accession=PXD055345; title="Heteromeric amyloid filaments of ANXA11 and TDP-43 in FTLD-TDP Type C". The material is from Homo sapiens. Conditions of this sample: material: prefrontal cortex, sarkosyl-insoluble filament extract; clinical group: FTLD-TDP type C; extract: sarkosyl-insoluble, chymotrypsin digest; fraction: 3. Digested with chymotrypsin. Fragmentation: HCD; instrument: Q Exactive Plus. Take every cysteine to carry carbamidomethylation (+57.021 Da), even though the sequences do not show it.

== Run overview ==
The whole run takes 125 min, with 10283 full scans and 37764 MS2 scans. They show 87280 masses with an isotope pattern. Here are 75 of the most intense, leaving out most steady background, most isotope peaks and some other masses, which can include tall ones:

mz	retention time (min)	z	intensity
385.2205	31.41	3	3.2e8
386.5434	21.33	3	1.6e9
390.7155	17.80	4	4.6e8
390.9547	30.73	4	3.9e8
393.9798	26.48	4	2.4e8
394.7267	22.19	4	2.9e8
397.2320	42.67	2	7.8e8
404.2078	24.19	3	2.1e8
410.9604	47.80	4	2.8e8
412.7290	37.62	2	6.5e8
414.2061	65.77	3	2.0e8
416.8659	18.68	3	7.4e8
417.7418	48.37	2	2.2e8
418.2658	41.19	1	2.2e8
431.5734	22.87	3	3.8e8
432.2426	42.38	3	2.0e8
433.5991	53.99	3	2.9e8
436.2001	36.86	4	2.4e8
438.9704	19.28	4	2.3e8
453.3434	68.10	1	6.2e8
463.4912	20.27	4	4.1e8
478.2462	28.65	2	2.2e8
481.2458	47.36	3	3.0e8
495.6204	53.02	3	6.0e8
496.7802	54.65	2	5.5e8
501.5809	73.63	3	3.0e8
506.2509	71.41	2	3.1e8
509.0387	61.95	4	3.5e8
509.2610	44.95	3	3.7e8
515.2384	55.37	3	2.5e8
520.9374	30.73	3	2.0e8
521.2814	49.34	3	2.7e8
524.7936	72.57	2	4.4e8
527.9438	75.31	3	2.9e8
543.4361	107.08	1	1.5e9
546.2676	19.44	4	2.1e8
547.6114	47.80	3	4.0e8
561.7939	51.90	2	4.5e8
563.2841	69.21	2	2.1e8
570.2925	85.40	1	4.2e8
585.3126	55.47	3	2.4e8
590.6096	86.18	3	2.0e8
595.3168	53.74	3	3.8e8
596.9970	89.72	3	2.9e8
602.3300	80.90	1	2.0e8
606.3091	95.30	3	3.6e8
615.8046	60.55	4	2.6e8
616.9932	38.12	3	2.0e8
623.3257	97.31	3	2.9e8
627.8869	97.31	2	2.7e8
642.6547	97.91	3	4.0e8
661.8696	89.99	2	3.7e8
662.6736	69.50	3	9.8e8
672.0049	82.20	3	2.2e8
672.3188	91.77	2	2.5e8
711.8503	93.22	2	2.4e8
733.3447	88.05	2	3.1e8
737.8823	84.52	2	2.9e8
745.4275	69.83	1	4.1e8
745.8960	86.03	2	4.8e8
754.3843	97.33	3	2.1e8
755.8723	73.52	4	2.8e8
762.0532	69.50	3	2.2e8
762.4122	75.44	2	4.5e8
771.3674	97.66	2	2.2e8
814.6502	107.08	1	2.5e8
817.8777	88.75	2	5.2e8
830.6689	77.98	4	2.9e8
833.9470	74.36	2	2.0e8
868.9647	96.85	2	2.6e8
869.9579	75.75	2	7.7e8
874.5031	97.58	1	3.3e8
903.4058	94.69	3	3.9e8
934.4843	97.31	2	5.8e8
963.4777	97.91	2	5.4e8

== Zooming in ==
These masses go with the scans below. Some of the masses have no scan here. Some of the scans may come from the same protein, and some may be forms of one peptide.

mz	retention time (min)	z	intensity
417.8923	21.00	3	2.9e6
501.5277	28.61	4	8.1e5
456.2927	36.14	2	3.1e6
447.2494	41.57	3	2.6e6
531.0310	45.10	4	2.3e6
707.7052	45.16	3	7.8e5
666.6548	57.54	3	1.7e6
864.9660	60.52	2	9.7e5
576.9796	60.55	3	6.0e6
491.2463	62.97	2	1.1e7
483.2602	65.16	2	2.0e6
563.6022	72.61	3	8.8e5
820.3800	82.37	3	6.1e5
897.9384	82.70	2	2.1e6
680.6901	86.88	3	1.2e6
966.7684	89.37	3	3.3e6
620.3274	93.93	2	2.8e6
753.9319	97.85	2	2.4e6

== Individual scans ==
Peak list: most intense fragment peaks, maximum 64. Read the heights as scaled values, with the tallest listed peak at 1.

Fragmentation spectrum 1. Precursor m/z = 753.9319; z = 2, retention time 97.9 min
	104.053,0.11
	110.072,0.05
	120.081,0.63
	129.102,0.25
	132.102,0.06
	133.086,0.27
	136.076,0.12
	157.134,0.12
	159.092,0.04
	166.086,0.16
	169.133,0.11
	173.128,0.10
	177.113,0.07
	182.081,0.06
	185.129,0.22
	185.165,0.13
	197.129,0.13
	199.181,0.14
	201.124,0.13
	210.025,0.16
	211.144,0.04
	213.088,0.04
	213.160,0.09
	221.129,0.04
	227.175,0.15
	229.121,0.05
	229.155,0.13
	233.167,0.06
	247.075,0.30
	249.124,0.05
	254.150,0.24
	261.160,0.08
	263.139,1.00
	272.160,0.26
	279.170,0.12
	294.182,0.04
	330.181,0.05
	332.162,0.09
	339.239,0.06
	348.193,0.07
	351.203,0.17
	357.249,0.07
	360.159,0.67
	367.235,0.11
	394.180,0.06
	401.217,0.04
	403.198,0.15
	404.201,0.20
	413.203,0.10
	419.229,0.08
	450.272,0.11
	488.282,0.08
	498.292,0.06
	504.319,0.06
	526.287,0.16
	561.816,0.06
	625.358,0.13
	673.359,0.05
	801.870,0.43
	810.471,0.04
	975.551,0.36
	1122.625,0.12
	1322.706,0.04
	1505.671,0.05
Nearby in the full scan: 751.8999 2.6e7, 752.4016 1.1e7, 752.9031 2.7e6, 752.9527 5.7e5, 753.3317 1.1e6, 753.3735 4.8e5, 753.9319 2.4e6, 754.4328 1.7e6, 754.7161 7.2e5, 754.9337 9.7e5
Explained peaks: 120.081 (immonium F), 157.134 (a2+), 166.086 (y1+), 185.129 (b2+), 254.150 (b3-H2O+), 272.160 (b3+), 330.181 (int SLF-H2O), 348.193 (int SLF), 351.203 (y3+), 360.159 (int FPD), 367.235 (b4-H2O+), 413.203 (int PDSL), 419.229 (int ASLF), 450.272 (y4+), 488.282 (y9++), 526.287 (int PDSLI), 561.816 (y10++), 625.358 (int PDSLIV), 975.551 (y9+), 1122.625 (y10+)
First choice: LASLFPDSLIVKGF (confidence 99%)
From: Metalloreductase STEAP2 (STEAP2, Q8NFT2)

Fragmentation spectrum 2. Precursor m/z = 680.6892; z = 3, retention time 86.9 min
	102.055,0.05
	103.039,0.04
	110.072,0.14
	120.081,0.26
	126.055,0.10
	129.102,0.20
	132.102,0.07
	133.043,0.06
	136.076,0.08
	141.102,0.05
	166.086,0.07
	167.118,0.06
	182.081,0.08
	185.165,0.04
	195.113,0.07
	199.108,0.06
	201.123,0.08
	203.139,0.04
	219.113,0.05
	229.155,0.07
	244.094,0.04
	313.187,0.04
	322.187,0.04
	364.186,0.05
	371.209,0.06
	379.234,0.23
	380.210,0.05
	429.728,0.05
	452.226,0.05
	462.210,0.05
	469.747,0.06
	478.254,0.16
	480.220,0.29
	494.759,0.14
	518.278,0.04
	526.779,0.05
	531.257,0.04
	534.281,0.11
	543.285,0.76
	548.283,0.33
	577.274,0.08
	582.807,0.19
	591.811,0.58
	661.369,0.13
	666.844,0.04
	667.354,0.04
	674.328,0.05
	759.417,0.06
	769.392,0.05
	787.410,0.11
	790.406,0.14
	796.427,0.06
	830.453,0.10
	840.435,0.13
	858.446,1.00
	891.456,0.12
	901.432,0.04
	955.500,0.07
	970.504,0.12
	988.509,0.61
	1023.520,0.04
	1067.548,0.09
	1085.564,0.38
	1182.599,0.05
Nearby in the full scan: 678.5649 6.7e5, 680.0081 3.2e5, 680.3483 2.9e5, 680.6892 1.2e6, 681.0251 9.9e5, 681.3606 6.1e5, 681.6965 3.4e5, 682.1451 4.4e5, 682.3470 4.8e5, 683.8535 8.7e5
Explained peaks: 102.055 (a1+), 110.072 (immonium H), 120.081 (immonium F), 166.086 (y1+), 167.118 (int PP-CO), 195.113 (int PP), 199.108 (int PT), 244.094 (b2+), 322.187 (y2+), 379.234 (int PPIA), 429.728 (b8++), 452.226 (a4+), 462.210 (b4-H2O+), 478.254 (b9++), 480.220 (b4+), 494.759 (y8++), 526.779 (b10++), 531.257 (y4-NH3+), 534.281 (y9-H2O++), 543.285 (y9++), 548.283 (y4+), 577.274 (b5+), 582.807 (y10-H2O++), 591.811 (y10++), 661.369 (y5+), 674.328 (b6+), 759.417 (a7+), 769.392 (b7-H2O+), 787.410 (b7+), 790.406 (y6+), 830.453 (a8+), 840.435 (b8-H2O+), 858.446 (b8+), 891.456 (y7+), 955.500 (b9+), 970.504 (y8-H2O+), 988.509 (y8+), 1067.548 (y9-H2O+), 1085.564 (y9+)
First choice: ENVHPPIAPPPTEIPERF (confidence 99%)
From: E3 ubiquitin-protein ligase Hakai (CBLL1, Q75N03)

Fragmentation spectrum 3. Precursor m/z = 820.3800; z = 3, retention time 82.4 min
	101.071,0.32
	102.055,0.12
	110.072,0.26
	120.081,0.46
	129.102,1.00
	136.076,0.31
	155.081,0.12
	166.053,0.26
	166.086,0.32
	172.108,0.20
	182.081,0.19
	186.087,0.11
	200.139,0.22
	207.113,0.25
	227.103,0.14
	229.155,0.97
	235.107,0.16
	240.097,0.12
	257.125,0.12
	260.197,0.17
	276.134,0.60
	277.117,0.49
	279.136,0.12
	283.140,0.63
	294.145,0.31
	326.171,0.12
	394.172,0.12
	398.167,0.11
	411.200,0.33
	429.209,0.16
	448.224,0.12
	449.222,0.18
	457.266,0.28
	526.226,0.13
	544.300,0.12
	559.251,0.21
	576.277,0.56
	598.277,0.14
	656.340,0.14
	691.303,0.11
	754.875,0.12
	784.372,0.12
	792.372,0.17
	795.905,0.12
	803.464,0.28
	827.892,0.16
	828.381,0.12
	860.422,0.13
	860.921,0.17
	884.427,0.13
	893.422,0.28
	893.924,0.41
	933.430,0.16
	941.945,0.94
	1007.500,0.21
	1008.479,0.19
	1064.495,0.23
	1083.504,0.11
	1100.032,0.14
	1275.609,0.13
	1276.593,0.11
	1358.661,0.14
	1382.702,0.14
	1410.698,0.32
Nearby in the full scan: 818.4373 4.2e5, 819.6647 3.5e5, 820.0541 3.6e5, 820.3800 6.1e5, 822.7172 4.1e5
Explained peaks: 101.071 (immonium Q), 102.055 (immonium E), 120.081 (immonium F), 136.076 (immonium Y), 166.086 (y1+), 200.139 (b2+), 276.134 (y2-H2O+), 277.117 (y2-NH3+), 283.140 (int PGQ), 294.145 (y2+), 326.171 (int IDP), 398.167 (int DPGQ), 411.200 (b4-H2O+), 429.209 (b4+), 526.226 (b5-NH3+), 559.251 (y5-NH3+), 576.277 (y5+), 656.340 (b6+), 691.303 (y6+), 784.372 (b13++), 827.892 (b14++), 884.427 (b15++), 933.430 (b16-NH3++), 941.945 (b16++)
First choice: KANDNLKFSQEYESIDPGQQF picked at isotope +1 (confidence 75%) or KANDNLKFSQEYESIDPGQ[+0.9840]QF (confidence 5%)
From: Receptor-type tyrosine-protein phosphatase delta (PTPRD, P23468), if the peptide is right

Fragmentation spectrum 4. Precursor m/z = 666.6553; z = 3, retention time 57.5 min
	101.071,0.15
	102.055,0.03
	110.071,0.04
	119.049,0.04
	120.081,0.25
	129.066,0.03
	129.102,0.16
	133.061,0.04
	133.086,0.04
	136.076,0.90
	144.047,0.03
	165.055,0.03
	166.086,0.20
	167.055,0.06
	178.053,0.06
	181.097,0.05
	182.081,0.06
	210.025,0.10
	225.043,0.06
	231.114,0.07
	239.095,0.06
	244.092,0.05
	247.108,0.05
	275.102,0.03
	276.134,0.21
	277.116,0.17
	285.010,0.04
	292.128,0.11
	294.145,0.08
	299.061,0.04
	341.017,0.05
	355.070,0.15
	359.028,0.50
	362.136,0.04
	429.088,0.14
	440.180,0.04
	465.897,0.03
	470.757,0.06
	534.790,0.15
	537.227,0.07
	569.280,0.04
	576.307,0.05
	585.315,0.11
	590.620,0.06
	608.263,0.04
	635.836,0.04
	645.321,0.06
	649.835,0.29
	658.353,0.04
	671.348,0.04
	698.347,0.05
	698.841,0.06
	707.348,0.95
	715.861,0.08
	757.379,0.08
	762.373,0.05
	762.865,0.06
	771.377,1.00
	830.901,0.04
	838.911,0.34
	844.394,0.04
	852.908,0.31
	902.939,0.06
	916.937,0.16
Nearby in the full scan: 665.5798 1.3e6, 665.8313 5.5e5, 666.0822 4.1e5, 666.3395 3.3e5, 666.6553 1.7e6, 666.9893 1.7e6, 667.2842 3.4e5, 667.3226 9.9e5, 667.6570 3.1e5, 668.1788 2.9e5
Explained peaks: 101.071 (immonium Q), 102.055 (immonium E), 120.081 (immonium F), 136.076 (immonium Y), 166.086 (y1+), 231.114 (int MV), 244.092 (int DQ), 276.134 (y2-H2O+), 277.116 (y2-NH3+), 292.128 (int QY), 294.145 (y2+), 440.180 (y3-NH3+), 470.757 (b8++), 534.790 (b9++), 576.307 (b10-H2O++), 585.315 (b10++), 649.835 (b11++), 698.347 (b12-H2O++), 698.841 (b12-NH3++), 707.348 (b12++), 762.373 (b13-H2O++), 762.865 (b13-NH3++), 771.377 (b13++), 844.394 (b14-NH3++), 852.908 (b14++), 916.937 (b15++)
First choice: RTQRPAMVQTEDQYQF (confidence 99%)
From: Receptor-type tyrosine-protein phosphatase delta (PTPRD, P23468)

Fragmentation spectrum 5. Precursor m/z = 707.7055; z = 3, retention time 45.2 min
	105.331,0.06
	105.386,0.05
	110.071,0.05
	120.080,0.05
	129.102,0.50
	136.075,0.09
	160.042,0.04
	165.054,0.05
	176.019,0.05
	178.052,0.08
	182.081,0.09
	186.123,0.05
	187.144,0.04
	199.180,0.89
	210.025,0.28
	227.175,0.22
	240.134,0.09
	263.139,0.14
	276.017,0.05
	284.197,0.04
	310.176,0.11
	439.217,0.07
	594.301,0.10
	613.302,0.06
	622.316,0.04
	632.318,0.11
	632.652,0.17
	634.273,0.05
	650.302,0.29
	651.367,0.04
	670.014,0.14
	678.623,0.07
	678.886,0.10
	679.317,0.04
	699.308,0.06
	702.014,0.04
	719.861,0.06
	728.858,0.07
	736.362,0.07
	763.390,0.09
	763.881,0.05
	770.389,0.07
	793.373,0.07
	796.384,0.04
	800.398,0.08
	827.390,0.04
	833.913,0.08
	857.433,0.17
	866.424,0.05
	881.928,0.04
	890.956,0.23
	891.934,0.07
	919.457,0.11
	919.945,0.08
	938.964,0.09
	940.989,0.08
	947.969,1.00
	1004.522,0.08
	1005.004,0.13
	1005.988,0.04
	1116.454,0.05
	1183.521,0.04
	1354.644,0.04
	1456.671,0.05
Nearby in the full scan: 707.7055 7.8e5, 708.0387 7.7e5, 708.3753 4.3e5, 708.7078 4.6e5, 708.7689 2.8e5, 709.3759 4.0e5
Explained peaks: 136.075 (immonium Y), 182.081 (y1+), 186.123 (int GK), 199.180 (a2+), 227.175 (b2+), 284.197 (b3+), 310.176 (y2+), 439.217 (y3+), 632.318 (y18+++), 632.652 (y18+++ isotope), 651.367 (y5+), 670.014 (y19+++), 770.389 (y13++), 833.913 (y15-NH3++), 881.928 (y16-H2O++), 890.956 (y16++), 919.457 (y17++), 938.964 (y18-H2O++), 947.969 (y18++), 1004.522 (y19++), 1354.644 (y11+)
First choice: IIGGPGSGKGTQCEKLVEKY (confidence 99%)
From: Adenylate kinase isoenzyme 5 (AK5, Q9Y6K8)

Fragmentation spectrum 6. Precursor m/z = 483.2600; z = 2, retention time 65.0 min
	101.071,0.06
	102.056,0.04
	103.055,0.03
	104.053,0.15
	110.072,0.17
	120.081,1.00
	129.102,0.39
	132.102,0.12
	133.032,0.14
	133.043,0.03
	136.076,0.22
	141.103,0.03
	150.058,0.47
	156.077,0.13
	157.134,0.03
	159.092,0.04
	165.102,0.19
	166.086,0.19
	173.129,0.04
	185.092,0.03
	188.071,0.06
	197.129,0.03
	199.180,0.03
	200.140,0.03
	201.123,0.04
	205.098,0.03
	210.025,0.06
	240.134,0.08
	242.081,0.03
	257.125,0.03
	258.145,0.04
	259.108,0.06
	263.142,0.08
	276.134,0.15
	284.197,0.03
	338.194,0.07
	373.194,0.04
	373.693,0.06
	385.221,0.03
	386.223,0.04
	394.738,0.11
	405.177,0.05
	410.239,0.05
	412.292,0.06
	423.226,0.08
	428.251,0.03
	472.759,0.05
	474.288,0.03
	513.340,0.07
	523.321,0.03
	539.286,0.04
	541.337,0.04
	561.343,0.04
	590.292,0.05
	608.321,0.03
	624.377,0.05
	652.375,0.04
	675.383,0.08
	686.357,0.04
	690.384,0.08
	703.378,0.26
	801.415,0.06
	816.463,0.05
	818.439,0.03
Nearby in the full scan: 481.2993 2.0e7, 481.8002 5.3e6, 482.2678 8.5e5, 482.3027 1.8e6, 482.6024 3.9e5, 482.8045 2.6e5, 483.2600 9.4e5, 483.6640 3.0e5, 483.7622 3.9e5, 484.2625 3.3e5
Explained peaks: 101.071 (immonium Q), 102.056 (immonium E), 104.053 (immonium M), 120.081 (immonium F), 150.058 (y1+), 240.134 (int EK-H2O), 258.145 (int EK), 259.108 (b2-NH3+), 263.142 (y2+), 276.134 (b2+), 284.197 (int GLI), 405.177 (b3+), 412.292 (int KGLI), 428.251 (int EKGL), 561.343 (y5+), 590.292 (b5+), 675.383 (a6+), 686.357 (b6-NH3+), 690.384 (y6+), 703.378 (b6+), 801.415 (y7-NH3+), 816.463 (b7+), 818.439 (y7+)
First choice: FQEKGLIM (confidence 95%)
From: Adenylate kinase isoenzyme 5 (AK5, Q9Y6K8)

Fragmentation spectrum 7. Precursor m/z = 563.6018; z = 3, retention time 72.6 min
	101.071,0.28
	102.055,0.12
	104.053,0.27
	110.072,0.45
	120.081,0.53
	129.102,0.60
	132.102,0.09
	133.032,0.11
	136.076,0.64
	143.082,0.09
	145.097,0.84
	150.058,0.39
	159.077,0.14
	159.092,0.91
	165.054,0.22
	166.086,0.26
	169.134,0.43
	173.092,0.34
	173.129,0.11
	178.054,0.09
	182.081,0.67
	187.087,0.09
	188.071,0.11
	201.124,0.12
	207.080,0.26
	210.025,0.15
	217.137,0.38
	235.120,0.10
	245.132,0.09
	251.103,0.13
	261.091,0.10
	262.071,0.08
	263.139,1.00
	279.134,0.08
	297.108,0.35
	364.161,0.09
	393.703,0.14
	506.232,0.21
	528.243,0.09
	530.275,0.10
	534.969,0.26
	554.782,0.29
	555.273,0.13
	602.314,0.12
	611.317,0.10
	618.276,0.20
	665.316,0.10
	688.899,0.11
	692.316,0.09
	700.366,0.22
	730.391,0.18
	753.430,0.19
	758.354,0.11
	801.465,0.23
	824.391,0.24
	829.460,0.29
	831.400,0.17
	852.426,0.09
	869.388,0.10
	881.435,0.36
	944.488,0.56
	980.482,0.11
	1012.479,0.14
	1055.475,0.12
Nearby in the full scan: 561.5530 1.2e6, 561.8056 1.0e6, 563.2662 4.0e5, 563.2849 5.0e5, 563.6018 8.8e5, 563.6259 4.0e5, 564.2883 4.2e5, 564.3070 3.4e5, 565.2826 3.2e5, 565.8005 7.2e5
Explained peaks: 102.055 (immonium E), 110.072 (immonium H), 120.081 (immonium F), 145.097 (a2+), 159.092 (immonium W), 166.086 (y1+), 173.092 (b2+), 263.139 (y2+), 364.161 (int PEH), 506.232 (int PDHGV), 665.316 (y12++), 758.354 (y13++), 824.391 (y7+), 980.482 (y9+)
First choice: TAWPDHGVPEHPTPF picked at isotope +1 (confidence 90%)
From: Receptor-type tyrosine-protein phosphatase delta (PTPRD, P23468)

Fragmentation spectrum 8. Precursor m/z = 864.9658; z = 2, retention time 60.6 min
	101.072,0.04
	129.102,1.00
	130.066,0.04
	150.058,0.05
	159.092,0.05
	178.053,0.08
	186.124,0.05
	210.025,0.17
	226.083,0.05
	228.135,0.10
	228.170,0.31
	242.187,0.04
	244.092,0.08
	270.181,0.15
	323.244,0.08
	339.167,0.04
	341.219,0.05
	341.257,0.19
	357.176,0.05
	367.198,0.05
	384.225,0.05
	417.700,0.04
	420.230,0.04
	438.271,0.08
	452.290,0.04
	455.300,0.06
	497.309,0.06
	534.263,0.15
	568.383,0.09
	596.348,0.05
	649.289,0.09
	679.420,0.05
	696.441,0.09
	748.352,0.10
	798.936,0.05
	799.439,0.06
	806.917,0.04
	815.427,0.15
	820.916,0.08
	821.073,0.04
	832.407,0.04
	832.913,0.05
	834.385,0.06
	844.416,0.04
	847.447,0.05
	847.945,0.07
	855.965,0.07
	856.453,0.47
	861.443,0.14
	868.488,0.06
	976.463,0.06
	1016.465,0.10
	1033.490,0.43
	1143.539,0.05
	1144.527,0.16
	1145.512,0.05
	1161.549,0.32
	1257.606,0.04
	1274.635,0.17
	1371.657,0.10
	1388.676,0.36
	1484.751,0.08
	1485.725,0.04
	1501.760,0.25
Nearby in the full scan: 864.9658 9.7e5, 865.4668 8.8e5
Explained peaks: 101.072 (immonium Q), 228.135 (int IN), 228.170 (b2+), 242.187 (int KI), 323.244 (b3-H2O+), 341.219 (int INL), 341.257 (b3+), 438.271 (b4-NH3+), 455.300 (b4+), 534.263 (y5+), 568.383 (b5+), 649.289 (y6+), 696.441 (b6+), 748.352 (y7+), 798.936 (b15++), 799.439 (b15++ isotope), 806.917 (y15-NH3++), 815.427 (y15++), 844.416 (y8-NH3+), 855.965 (p-H2O++), 856.453 (p-NH3++), 861.443 (y8+), 868.488 (b8+), 976.463 (y9+), 1016.465 (y10-NH3+), 1033.490 (y10+), 1143.539 (y11-H2O+), 1144.527 (y11-NH3+), 1161.549 (y11+), 1257.606 (y12-NH3+), 1274.635 (y12+), 1371.657 (y13-NH3+), 1388.676 (y13+), 1501.760 (y14+)
First choice: VKINLQGDIVDRGSTN (confidence 99%)
From: Alpha-adducin (ADD1, P35611)

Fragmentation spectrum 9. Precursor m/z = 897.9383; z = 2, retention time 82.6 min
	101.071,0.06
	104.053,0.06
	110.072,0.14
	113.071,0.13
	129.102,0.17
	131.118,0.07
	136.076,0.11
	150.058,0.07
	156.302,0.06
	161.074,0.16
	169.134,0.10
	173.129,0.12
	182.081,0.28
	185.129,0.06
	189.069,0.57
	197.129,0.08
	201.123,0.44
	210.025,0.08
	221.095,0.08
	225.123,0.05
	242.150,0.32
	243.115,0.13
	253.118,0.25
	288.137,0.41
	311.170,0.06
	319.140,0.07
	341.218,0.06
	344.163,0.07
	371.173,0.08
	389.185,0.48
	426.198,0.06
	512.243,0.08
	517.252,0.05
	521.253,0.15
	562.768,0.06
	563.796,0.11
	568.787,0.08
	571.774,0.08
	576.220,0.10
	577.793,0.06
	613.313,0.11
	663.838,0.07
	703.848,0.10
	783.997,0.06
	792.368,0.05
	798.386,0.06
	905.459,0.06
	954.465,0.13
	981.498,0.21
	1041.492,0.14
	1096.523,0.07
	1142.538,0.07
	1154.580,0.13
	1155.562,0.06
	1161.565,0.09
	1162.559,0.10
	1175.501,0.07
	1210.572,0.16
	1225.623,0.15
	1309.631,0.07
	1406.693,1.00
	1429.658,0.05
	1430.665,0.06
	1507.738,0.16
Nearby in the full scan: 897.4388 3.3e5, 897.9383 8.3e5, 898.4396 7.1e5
Explained peaks: 104.053 (immonium M), 136.076 (immonium Y), 161.074 (a2+), 169.134 (int PV-CO), 173.129 (int VT-CO), 182.081 (y1+), 185.129 (int IA), 189.069 (b2+), 197.129 (int PV), 201.123 (int VT), 253.118 (y2+), 288.137 (b3+), 311.170 (int PVN), 371.173 (b4-H2O+), 389.185 (b4+), 426.198 (y8-NH3++), 703.848 (y13++), 981.498 (y9+), 1096.523 (y10+), 1210.572 (y11+), 1309.631 (y12+), 1406.693 (y13+), 1507.738 (y14+)
First choice: GMVTPVNDLRGSDSIAY (confidence 99%)
From: Alpha-adducin (ADD1, P35611)

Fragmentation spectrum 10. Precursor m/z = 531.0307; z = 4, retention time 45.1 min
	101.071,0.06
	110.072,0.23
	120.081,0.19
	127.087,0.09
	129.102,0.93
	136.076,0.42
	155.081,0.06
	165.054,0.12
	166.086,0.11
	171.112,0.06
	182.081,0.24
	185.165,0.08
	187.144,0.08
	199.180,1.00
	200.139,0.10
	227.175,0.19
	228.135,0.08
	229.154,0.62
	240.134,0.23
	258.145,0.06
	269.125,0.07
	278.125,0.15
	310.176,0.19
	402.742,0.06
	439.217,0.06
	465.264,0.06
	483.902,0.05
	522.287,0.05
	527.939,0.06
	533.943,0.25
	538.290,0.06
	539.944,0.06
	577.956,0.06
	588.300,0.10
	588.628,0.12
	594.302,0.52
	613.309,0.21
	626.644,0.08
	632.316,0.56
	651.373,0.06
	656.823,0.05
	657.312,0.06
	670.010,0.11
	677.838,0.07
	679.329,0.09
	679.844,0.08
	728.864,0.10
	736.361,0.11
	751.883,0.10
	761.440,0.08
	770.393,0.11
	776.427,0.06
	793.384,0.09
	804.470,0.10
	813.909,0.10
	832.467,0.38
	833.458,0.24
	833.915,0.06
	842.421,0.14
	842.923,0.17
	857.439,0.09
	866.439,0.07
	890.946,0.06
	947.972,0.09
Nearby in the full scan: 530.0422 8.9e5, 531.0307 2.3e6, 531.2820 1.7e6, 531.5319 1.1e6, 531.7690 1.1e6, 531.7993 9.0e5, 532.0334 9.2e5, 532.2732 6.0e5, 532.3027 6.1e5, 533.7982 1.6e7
The same neutral mass as scan 5, in a different charge state and at about the same time. Shared peaks include that scan's y2+, y3+, y5+, y13++, y16++, y18++, y18+++ and y19+++.
Explained peaks: 101.071 (immonium Q), 127.087 (int GP-CO), 136.076 (immonium Y), 155.081 (int GP), 171.112 (int IG), 182.081 (y1+), 199.180 (a2+), 227.175 (b2+), 228.135 (int IGG), 240.134 (int EK-H2O), 258.145 (int EK), 269.125 (int GGPG), 310.176 (y2+), 439.217 (y3+), 538.290 (y4+), 594.302 (y16+++), 613.309 (y17+++), 632.316 (y18+++), 651.373 (y5+), 670.010 (y19+++), 677.838 (y11++), 770.393 (y13++), 813.909 (y14++), 833.915 (y15-NH3++), 842.421 (y15++), 842.923 (y15++ isotope), 890.946 (y16++), 947.972 (y18++)
First choice: IIGGPGSGKGTQCEKLVEKY (confidence 99%)
From: Adenylate kinase isoenzyme 5 (AK5, Q9Y6K8)

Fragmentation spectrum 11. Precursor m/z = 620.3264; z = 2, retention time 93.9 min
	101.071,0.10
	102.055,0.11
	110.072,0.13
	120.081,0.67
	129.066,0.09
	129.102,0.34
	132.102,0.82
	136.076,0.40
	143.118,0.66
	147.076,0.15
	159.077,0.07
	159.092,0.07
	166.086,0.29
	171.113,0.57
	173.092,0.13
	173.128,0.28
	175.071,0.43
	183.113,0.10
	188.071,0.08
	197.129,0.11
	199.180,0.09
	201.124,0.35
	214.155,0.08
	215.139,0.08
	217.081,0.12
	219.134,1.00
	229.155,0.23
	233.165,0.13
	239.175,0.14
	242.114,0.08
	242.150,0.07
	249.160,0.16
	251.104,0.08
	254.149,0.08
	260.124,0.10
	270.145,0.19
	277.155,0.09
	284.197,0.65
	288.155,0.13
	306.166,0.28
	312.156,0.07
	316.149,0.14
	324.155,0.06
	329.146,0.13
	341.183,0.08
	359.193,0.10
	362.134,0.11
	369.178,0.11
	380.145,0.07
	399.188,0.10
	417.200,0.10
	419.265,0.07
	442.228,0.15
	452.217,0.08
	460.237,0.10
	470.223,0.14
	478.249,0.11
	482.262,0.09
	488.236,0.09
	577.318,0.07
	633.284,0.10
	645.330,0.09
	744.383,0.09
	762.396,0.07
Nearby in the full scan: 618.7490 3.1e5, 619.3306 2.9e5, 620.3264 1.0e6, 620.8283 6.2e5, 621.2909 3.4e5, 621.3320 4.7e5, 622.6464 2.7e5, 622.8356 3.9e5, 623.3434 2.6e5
Explained peaks: 102.055 (immonium E), 132.102 (y1+), 136.076 (immonium Y), 143.118 (a2+), 147.076 (int SS-CO), 159.077 (int AS), 171.113 (b2+), 173.092 (int TA), 175.071 (int SS), 201.124 (y2-H2O+), 217.081 (int SE), 219.134 (y2+), 242.114 (int TAS-H2O), 249.160 (int LY-CO), 251.104 (int YS), 260.124 (int TAS), 277.155 (int LY), 284.197 (b3+), 288.155 (y3-H2O+), 306.166 (y3+), 316.149 (int SEV), 359.193 (y4-H2O+), 362.134 (int YSE-H2O), 380.145 (int YSE), 417.200 (int SEVT), 460.237 (y5-H2O+), 478.249 (y5+), 577.318 (y6+), 645.330 (b6-H2O+), 762.396 (b7+)
First choice: GLLYSEVTASSL (confidence 99%)
From: Alpha-adducin (ADD1, P35611)

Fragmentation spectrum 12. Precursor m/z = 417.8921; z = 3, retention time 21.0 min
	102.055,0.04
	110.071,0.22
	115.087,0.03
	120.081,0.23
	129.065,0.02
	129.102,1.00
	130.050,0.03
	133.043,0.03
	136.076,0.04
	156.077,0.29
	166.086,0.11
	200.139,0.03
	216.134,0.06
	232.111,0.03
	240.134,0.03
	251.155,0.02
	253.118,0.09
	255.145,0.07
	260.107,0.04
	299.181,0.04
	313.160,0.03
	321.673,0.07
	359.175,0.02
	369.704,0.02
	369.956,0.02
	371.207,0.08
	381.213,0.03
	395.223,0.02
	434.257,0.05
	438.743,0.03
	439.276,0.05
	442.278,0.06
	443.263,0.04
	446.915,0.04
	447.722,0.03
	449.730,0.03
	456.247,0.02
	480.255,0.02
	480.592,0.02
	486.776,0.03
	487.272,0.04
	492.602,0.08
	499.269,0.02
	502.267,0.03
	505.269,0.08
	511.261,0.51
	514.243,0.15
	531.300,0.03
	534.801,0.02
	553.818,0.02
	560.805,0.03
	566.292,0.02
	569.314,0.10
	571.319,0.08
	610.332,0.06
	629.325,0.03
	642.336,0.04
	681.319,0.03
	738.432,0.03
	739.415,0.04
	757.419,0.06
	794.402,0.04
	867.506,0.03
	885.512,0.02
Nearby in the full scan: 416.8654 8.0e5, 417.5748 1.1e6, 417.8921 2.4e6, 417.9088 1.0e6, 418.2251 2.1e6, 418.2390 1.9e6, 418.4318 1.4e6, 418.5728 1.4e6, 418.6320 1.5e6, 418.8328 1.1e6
Explained peaks: 110.071 (immonium H), 115.087 (a2+), 133.043 (immonium C(cam)), 156.077 (y1+), 255.145 (y2+), 299.181 (b3+), 313.160 (y5-NH3++), 321.673 (y5++), 359.175 (int CVV), 371.207 (y6++), 449.730 (b8++), 487.272 (int VKCV), 499.269 (b9++), 511.261 (b5+), 514.243 (y4+), 610.332 (b6+), 642.336 (y5+), 738.432 (b7+)
First choice: AARPDVKCVVH (confidence 99%)
From: Alpha-adducin (ADD1, P35611)

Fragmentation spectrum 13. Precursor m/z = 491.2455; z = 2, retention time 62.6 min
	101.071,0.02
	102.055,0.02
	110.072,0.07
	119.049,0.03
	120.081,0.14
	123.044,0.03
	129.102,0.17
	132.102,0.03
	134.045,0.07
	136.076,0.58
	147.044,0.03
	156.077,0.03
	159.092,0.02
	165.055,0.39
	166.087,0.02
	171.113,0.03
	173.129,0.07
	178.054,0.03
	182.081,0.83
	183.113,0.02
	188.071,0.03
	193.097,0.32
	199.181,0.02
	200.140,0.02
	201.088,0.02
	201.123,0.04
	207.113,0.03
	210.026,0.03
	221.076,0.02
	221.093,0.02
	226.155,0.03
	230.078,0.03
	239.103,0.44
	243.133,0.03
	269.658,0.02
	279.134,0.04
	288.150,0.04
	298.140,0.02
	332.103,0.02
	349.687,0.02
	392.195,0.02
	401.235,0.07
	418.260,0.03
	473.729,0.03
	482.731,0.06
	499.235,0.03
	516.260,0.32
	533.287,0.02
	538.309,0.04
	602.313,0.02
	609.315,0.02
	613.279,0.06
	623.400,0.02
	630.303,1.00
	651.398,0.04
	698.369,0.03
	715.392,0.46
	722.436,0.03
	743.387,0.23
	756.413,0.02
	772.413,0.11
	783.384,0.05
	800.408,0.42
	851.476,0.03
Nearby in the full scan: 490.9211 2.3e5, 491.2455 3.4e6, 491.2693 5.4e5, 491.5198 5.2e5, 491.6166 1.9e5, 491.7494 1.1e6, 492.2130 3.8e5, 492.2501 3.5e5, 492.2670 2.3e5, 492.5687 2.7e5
Explained peaks: 136.076 (immonium Y), 171.113 (int LG), 182.081 (y1+), 221.093 (y2-H2O+), 230.078 (int DN), 239.103 (y2+), 288.150 (b2+), 392.195 (b7-NH3++), 401.235 (b3+), 482.731 (p-NH3++), 499.235 (b4-NH3+), 516.260 (b4+), 613.279 (b5-NH3+), 630.303 (b5+), 715.392 (a6+), 743.387 (b6+), 772.413 (a7+), 783.384 (b7-NH3+), 800.408 (b7+)
First choice: RMLDNLGY (confidence 99%)
From: Alpha-adducin (ADD1, P35611) (or a close relative)

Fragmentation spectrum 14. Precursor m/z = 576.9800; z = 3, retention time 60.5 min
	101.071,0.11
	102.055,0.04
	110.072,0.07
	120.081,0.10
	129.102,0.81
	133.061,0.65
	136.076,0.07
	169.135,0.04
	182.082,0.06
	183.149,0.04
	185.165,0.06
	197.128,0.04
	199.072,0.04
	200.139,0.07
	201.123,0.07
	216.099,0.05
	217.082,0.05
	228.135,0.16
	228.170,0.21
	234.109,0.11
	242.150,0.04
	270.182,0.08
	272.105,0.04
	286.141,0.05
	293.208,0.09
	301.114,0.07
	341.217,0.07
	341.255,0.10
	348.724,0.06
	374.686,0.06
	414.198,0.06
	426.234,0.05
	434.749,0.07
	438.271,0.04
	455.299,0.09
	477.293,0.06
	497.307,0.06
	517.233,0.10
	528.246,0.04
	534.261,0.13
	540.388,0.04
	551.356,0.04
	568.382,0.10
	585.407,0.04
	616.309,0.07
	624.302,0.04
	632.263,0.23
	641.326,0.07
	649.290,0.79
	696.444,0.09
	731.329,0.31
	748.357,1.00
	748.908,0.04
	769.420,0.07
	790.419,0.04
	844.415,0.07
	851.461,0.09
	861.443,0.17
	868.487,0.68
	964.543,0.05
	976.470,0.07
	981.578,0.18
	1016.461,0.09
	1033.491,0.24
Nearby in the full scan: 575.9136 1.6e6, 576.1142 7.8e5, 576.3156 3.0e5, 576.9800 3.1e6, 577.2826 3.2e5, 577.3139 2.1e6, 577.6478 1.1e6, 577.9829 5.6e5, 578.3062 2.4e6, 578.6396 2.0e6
The same neutral mass as scan 8, in a different charge state and at about the same time. Recurring here: that scan's b6+, b8+, y5+, y6+, y7+, y8+, y9+ and y10+.
Explained peaks: 101.071 (immonium Q), 133.061 (y1+), 200.139 (int IN-CO), 216.099 (y2-H2O+), 217.082 (y2-NH3+), 228.135 (int IN), 228.170 (b2+), 234.109 (y2+), 242.150 (int LQ), 286.141 (int GDI), 301.114 (int QGD), 341.217 (int INL), 341.255 (b3+), 348.724 (b6++), 374.686 (y7++), 414.198 (int LQGD), 426.234 (b8-NH3++), 434.749 (b8++), 438.271 (b4-NH3+), 455.299 (b4+), 517.233 (y5-NH3+), 534.261 (y5+), 540.388 (a5+), 551.356 (b5-NH3+), 568.382 (b5+), 632.263 (y6-NH3+), 649.290 (y6+), 696.444 (b6+), 731.329 (y7-NH3+), 748.357 (y7+), 790.419 (b15-NH3++), 844.415 (y8-NH3+), 851.461 (b8-NH3+), 861.443 (y8+), 868.487 (b8+), 964.543 (b9-NH3+), 976.470 (y9+), 981.578 (b9+), 1016.461 (y10-NH3+), 1033.491 (y10+)
First choice: VKINLQGDIVDRGSTN (confidence 98%)
From: Alpha-adducin (ADD1, P35611)

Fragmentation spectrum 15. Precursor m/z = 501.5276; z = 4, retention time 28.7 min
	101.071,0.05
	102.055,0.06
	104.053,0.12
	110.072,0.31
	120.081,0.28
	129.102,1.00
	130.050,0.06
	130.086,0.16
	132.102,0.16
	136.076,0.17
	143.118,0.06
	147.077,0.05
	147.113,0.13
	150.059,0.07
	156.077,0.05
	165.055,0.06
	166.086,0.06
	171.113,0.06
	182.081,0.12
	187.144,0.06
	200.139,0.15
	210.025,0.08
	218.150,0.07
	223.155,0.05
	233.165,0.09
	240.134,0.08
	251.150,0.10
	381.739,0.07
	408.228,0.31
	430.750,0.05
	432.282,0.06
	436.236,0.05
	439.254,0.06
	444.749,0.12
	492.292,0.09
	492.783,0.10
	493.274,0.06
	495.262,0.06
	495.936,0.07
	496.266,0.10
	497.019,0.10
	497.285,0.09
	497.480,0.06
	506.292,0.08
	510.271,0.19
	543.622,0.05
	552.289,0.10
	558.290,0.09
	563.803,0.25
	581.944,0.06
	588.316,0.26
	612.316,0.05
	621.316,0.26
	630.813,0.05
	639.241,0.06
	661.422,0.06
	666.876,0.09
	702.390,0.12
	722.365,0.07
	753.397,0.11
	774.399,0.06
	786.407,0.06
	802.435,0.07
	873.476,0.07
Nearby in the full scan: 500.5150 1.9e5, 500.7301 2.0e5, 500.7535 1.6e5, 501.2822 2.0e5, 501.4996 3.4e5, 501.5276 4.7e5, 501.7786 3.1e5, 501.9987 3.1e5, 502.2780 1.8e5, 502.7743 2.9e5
Explained peaks: 101.071 (a1+), 129.102 (y1-H2O+), 130.086 (y1-NH3+), 147.113 (y1+), 200.139 (y2-H2O+), 218.150 (y2+), 381.739 (y7++), 408.228 (b7++), 432.282 (y4+), 439.254 (y8++), 497.019 (p-H2O++++), 497.285 (b9-H2O++), 506.292 (b9++), 558.290 (b15+++), 563.803 (b10++), 612.316 (b11-H2O++), 621.316 (b11++), 661.422 (y6+), 722.365 (b13++), 786.407 (b14++)
First choice: QRSRSSLPVDDTTKTIAK (confidence 99%)
From: Adenylate kinase isoenzyme 5 (AK5, Q9Y6K8)

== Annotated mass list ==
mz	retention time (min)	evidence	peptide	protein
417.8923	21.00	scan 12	AARPDVKCVVH	ADD1
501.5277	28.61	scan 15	QRSRSSLPVDDTTKTIAK	AK5
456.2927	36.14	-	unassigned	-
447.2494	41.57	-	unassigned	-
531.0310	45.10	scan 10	IIGGPGSGKGTQCEKLVEKY	AK5
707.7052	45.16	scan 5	IIGGPGSGKGTQCEKLVEKY	AK5
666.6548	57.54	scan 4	RTQRPAMVQTEDQYQF	PTPRD
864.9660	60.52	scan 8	VKINLQGDIVDRGSTN	ADD1
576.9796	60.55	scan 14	VKINLQGDIVDRGSTN	ADD1
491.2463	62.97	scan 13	RMLDNLGY	ADD1 (or a close relative)
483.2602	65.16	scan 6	FQEKGLIM	AK5
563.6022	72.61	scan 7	TAWPDHGVPEHPTPF picked at isotope +1	PTPRD
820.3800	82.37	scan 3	KANDNLKFSQEYESIDPGQQF picked at isotope +1 (uncertain)	PTPRD, if the peptide is right
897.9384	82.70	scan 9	GMVTPVNDLRGSDSIAY	ADD1
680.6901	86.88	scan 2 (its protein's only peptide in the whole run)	ENVHPPIAPPPTEIPERF	CBLL1 (rests on one peptide)
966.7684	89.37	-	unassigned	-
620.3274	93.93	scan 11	GLLYSEVTASSL	ADD1
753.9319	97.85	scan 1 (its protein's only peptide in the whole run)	LASLFPDSLIVKGF	STEAP2 (rests on one peptide)

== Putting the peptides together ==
- Scans 4 and 7: 2 peptides of Receptor-type tyrosine-protein phosphatase delta (PTPRD, P23468). These scans cover residues 1517-1531 and 1880-1895 of its 1912 residues. Scan 3 may belong here too.
- Scans 5, 6, 10 and 15: 3 peptides of Adenylate kinase isoenzyme 5 (AK5, Q9Y6K8). These scans cover residues 289-296, 381-400 and 499-516 of its 562 residues.
- Scans 8, 9, 11, 12, 13 and 14: 5 peptides of Alpha-adducin (ADD1, P35611). These scans cover residues 122-138, 186-213, 229-239 and 382-389 of its 737 residues. 1 of the peptides could also come from a close relative.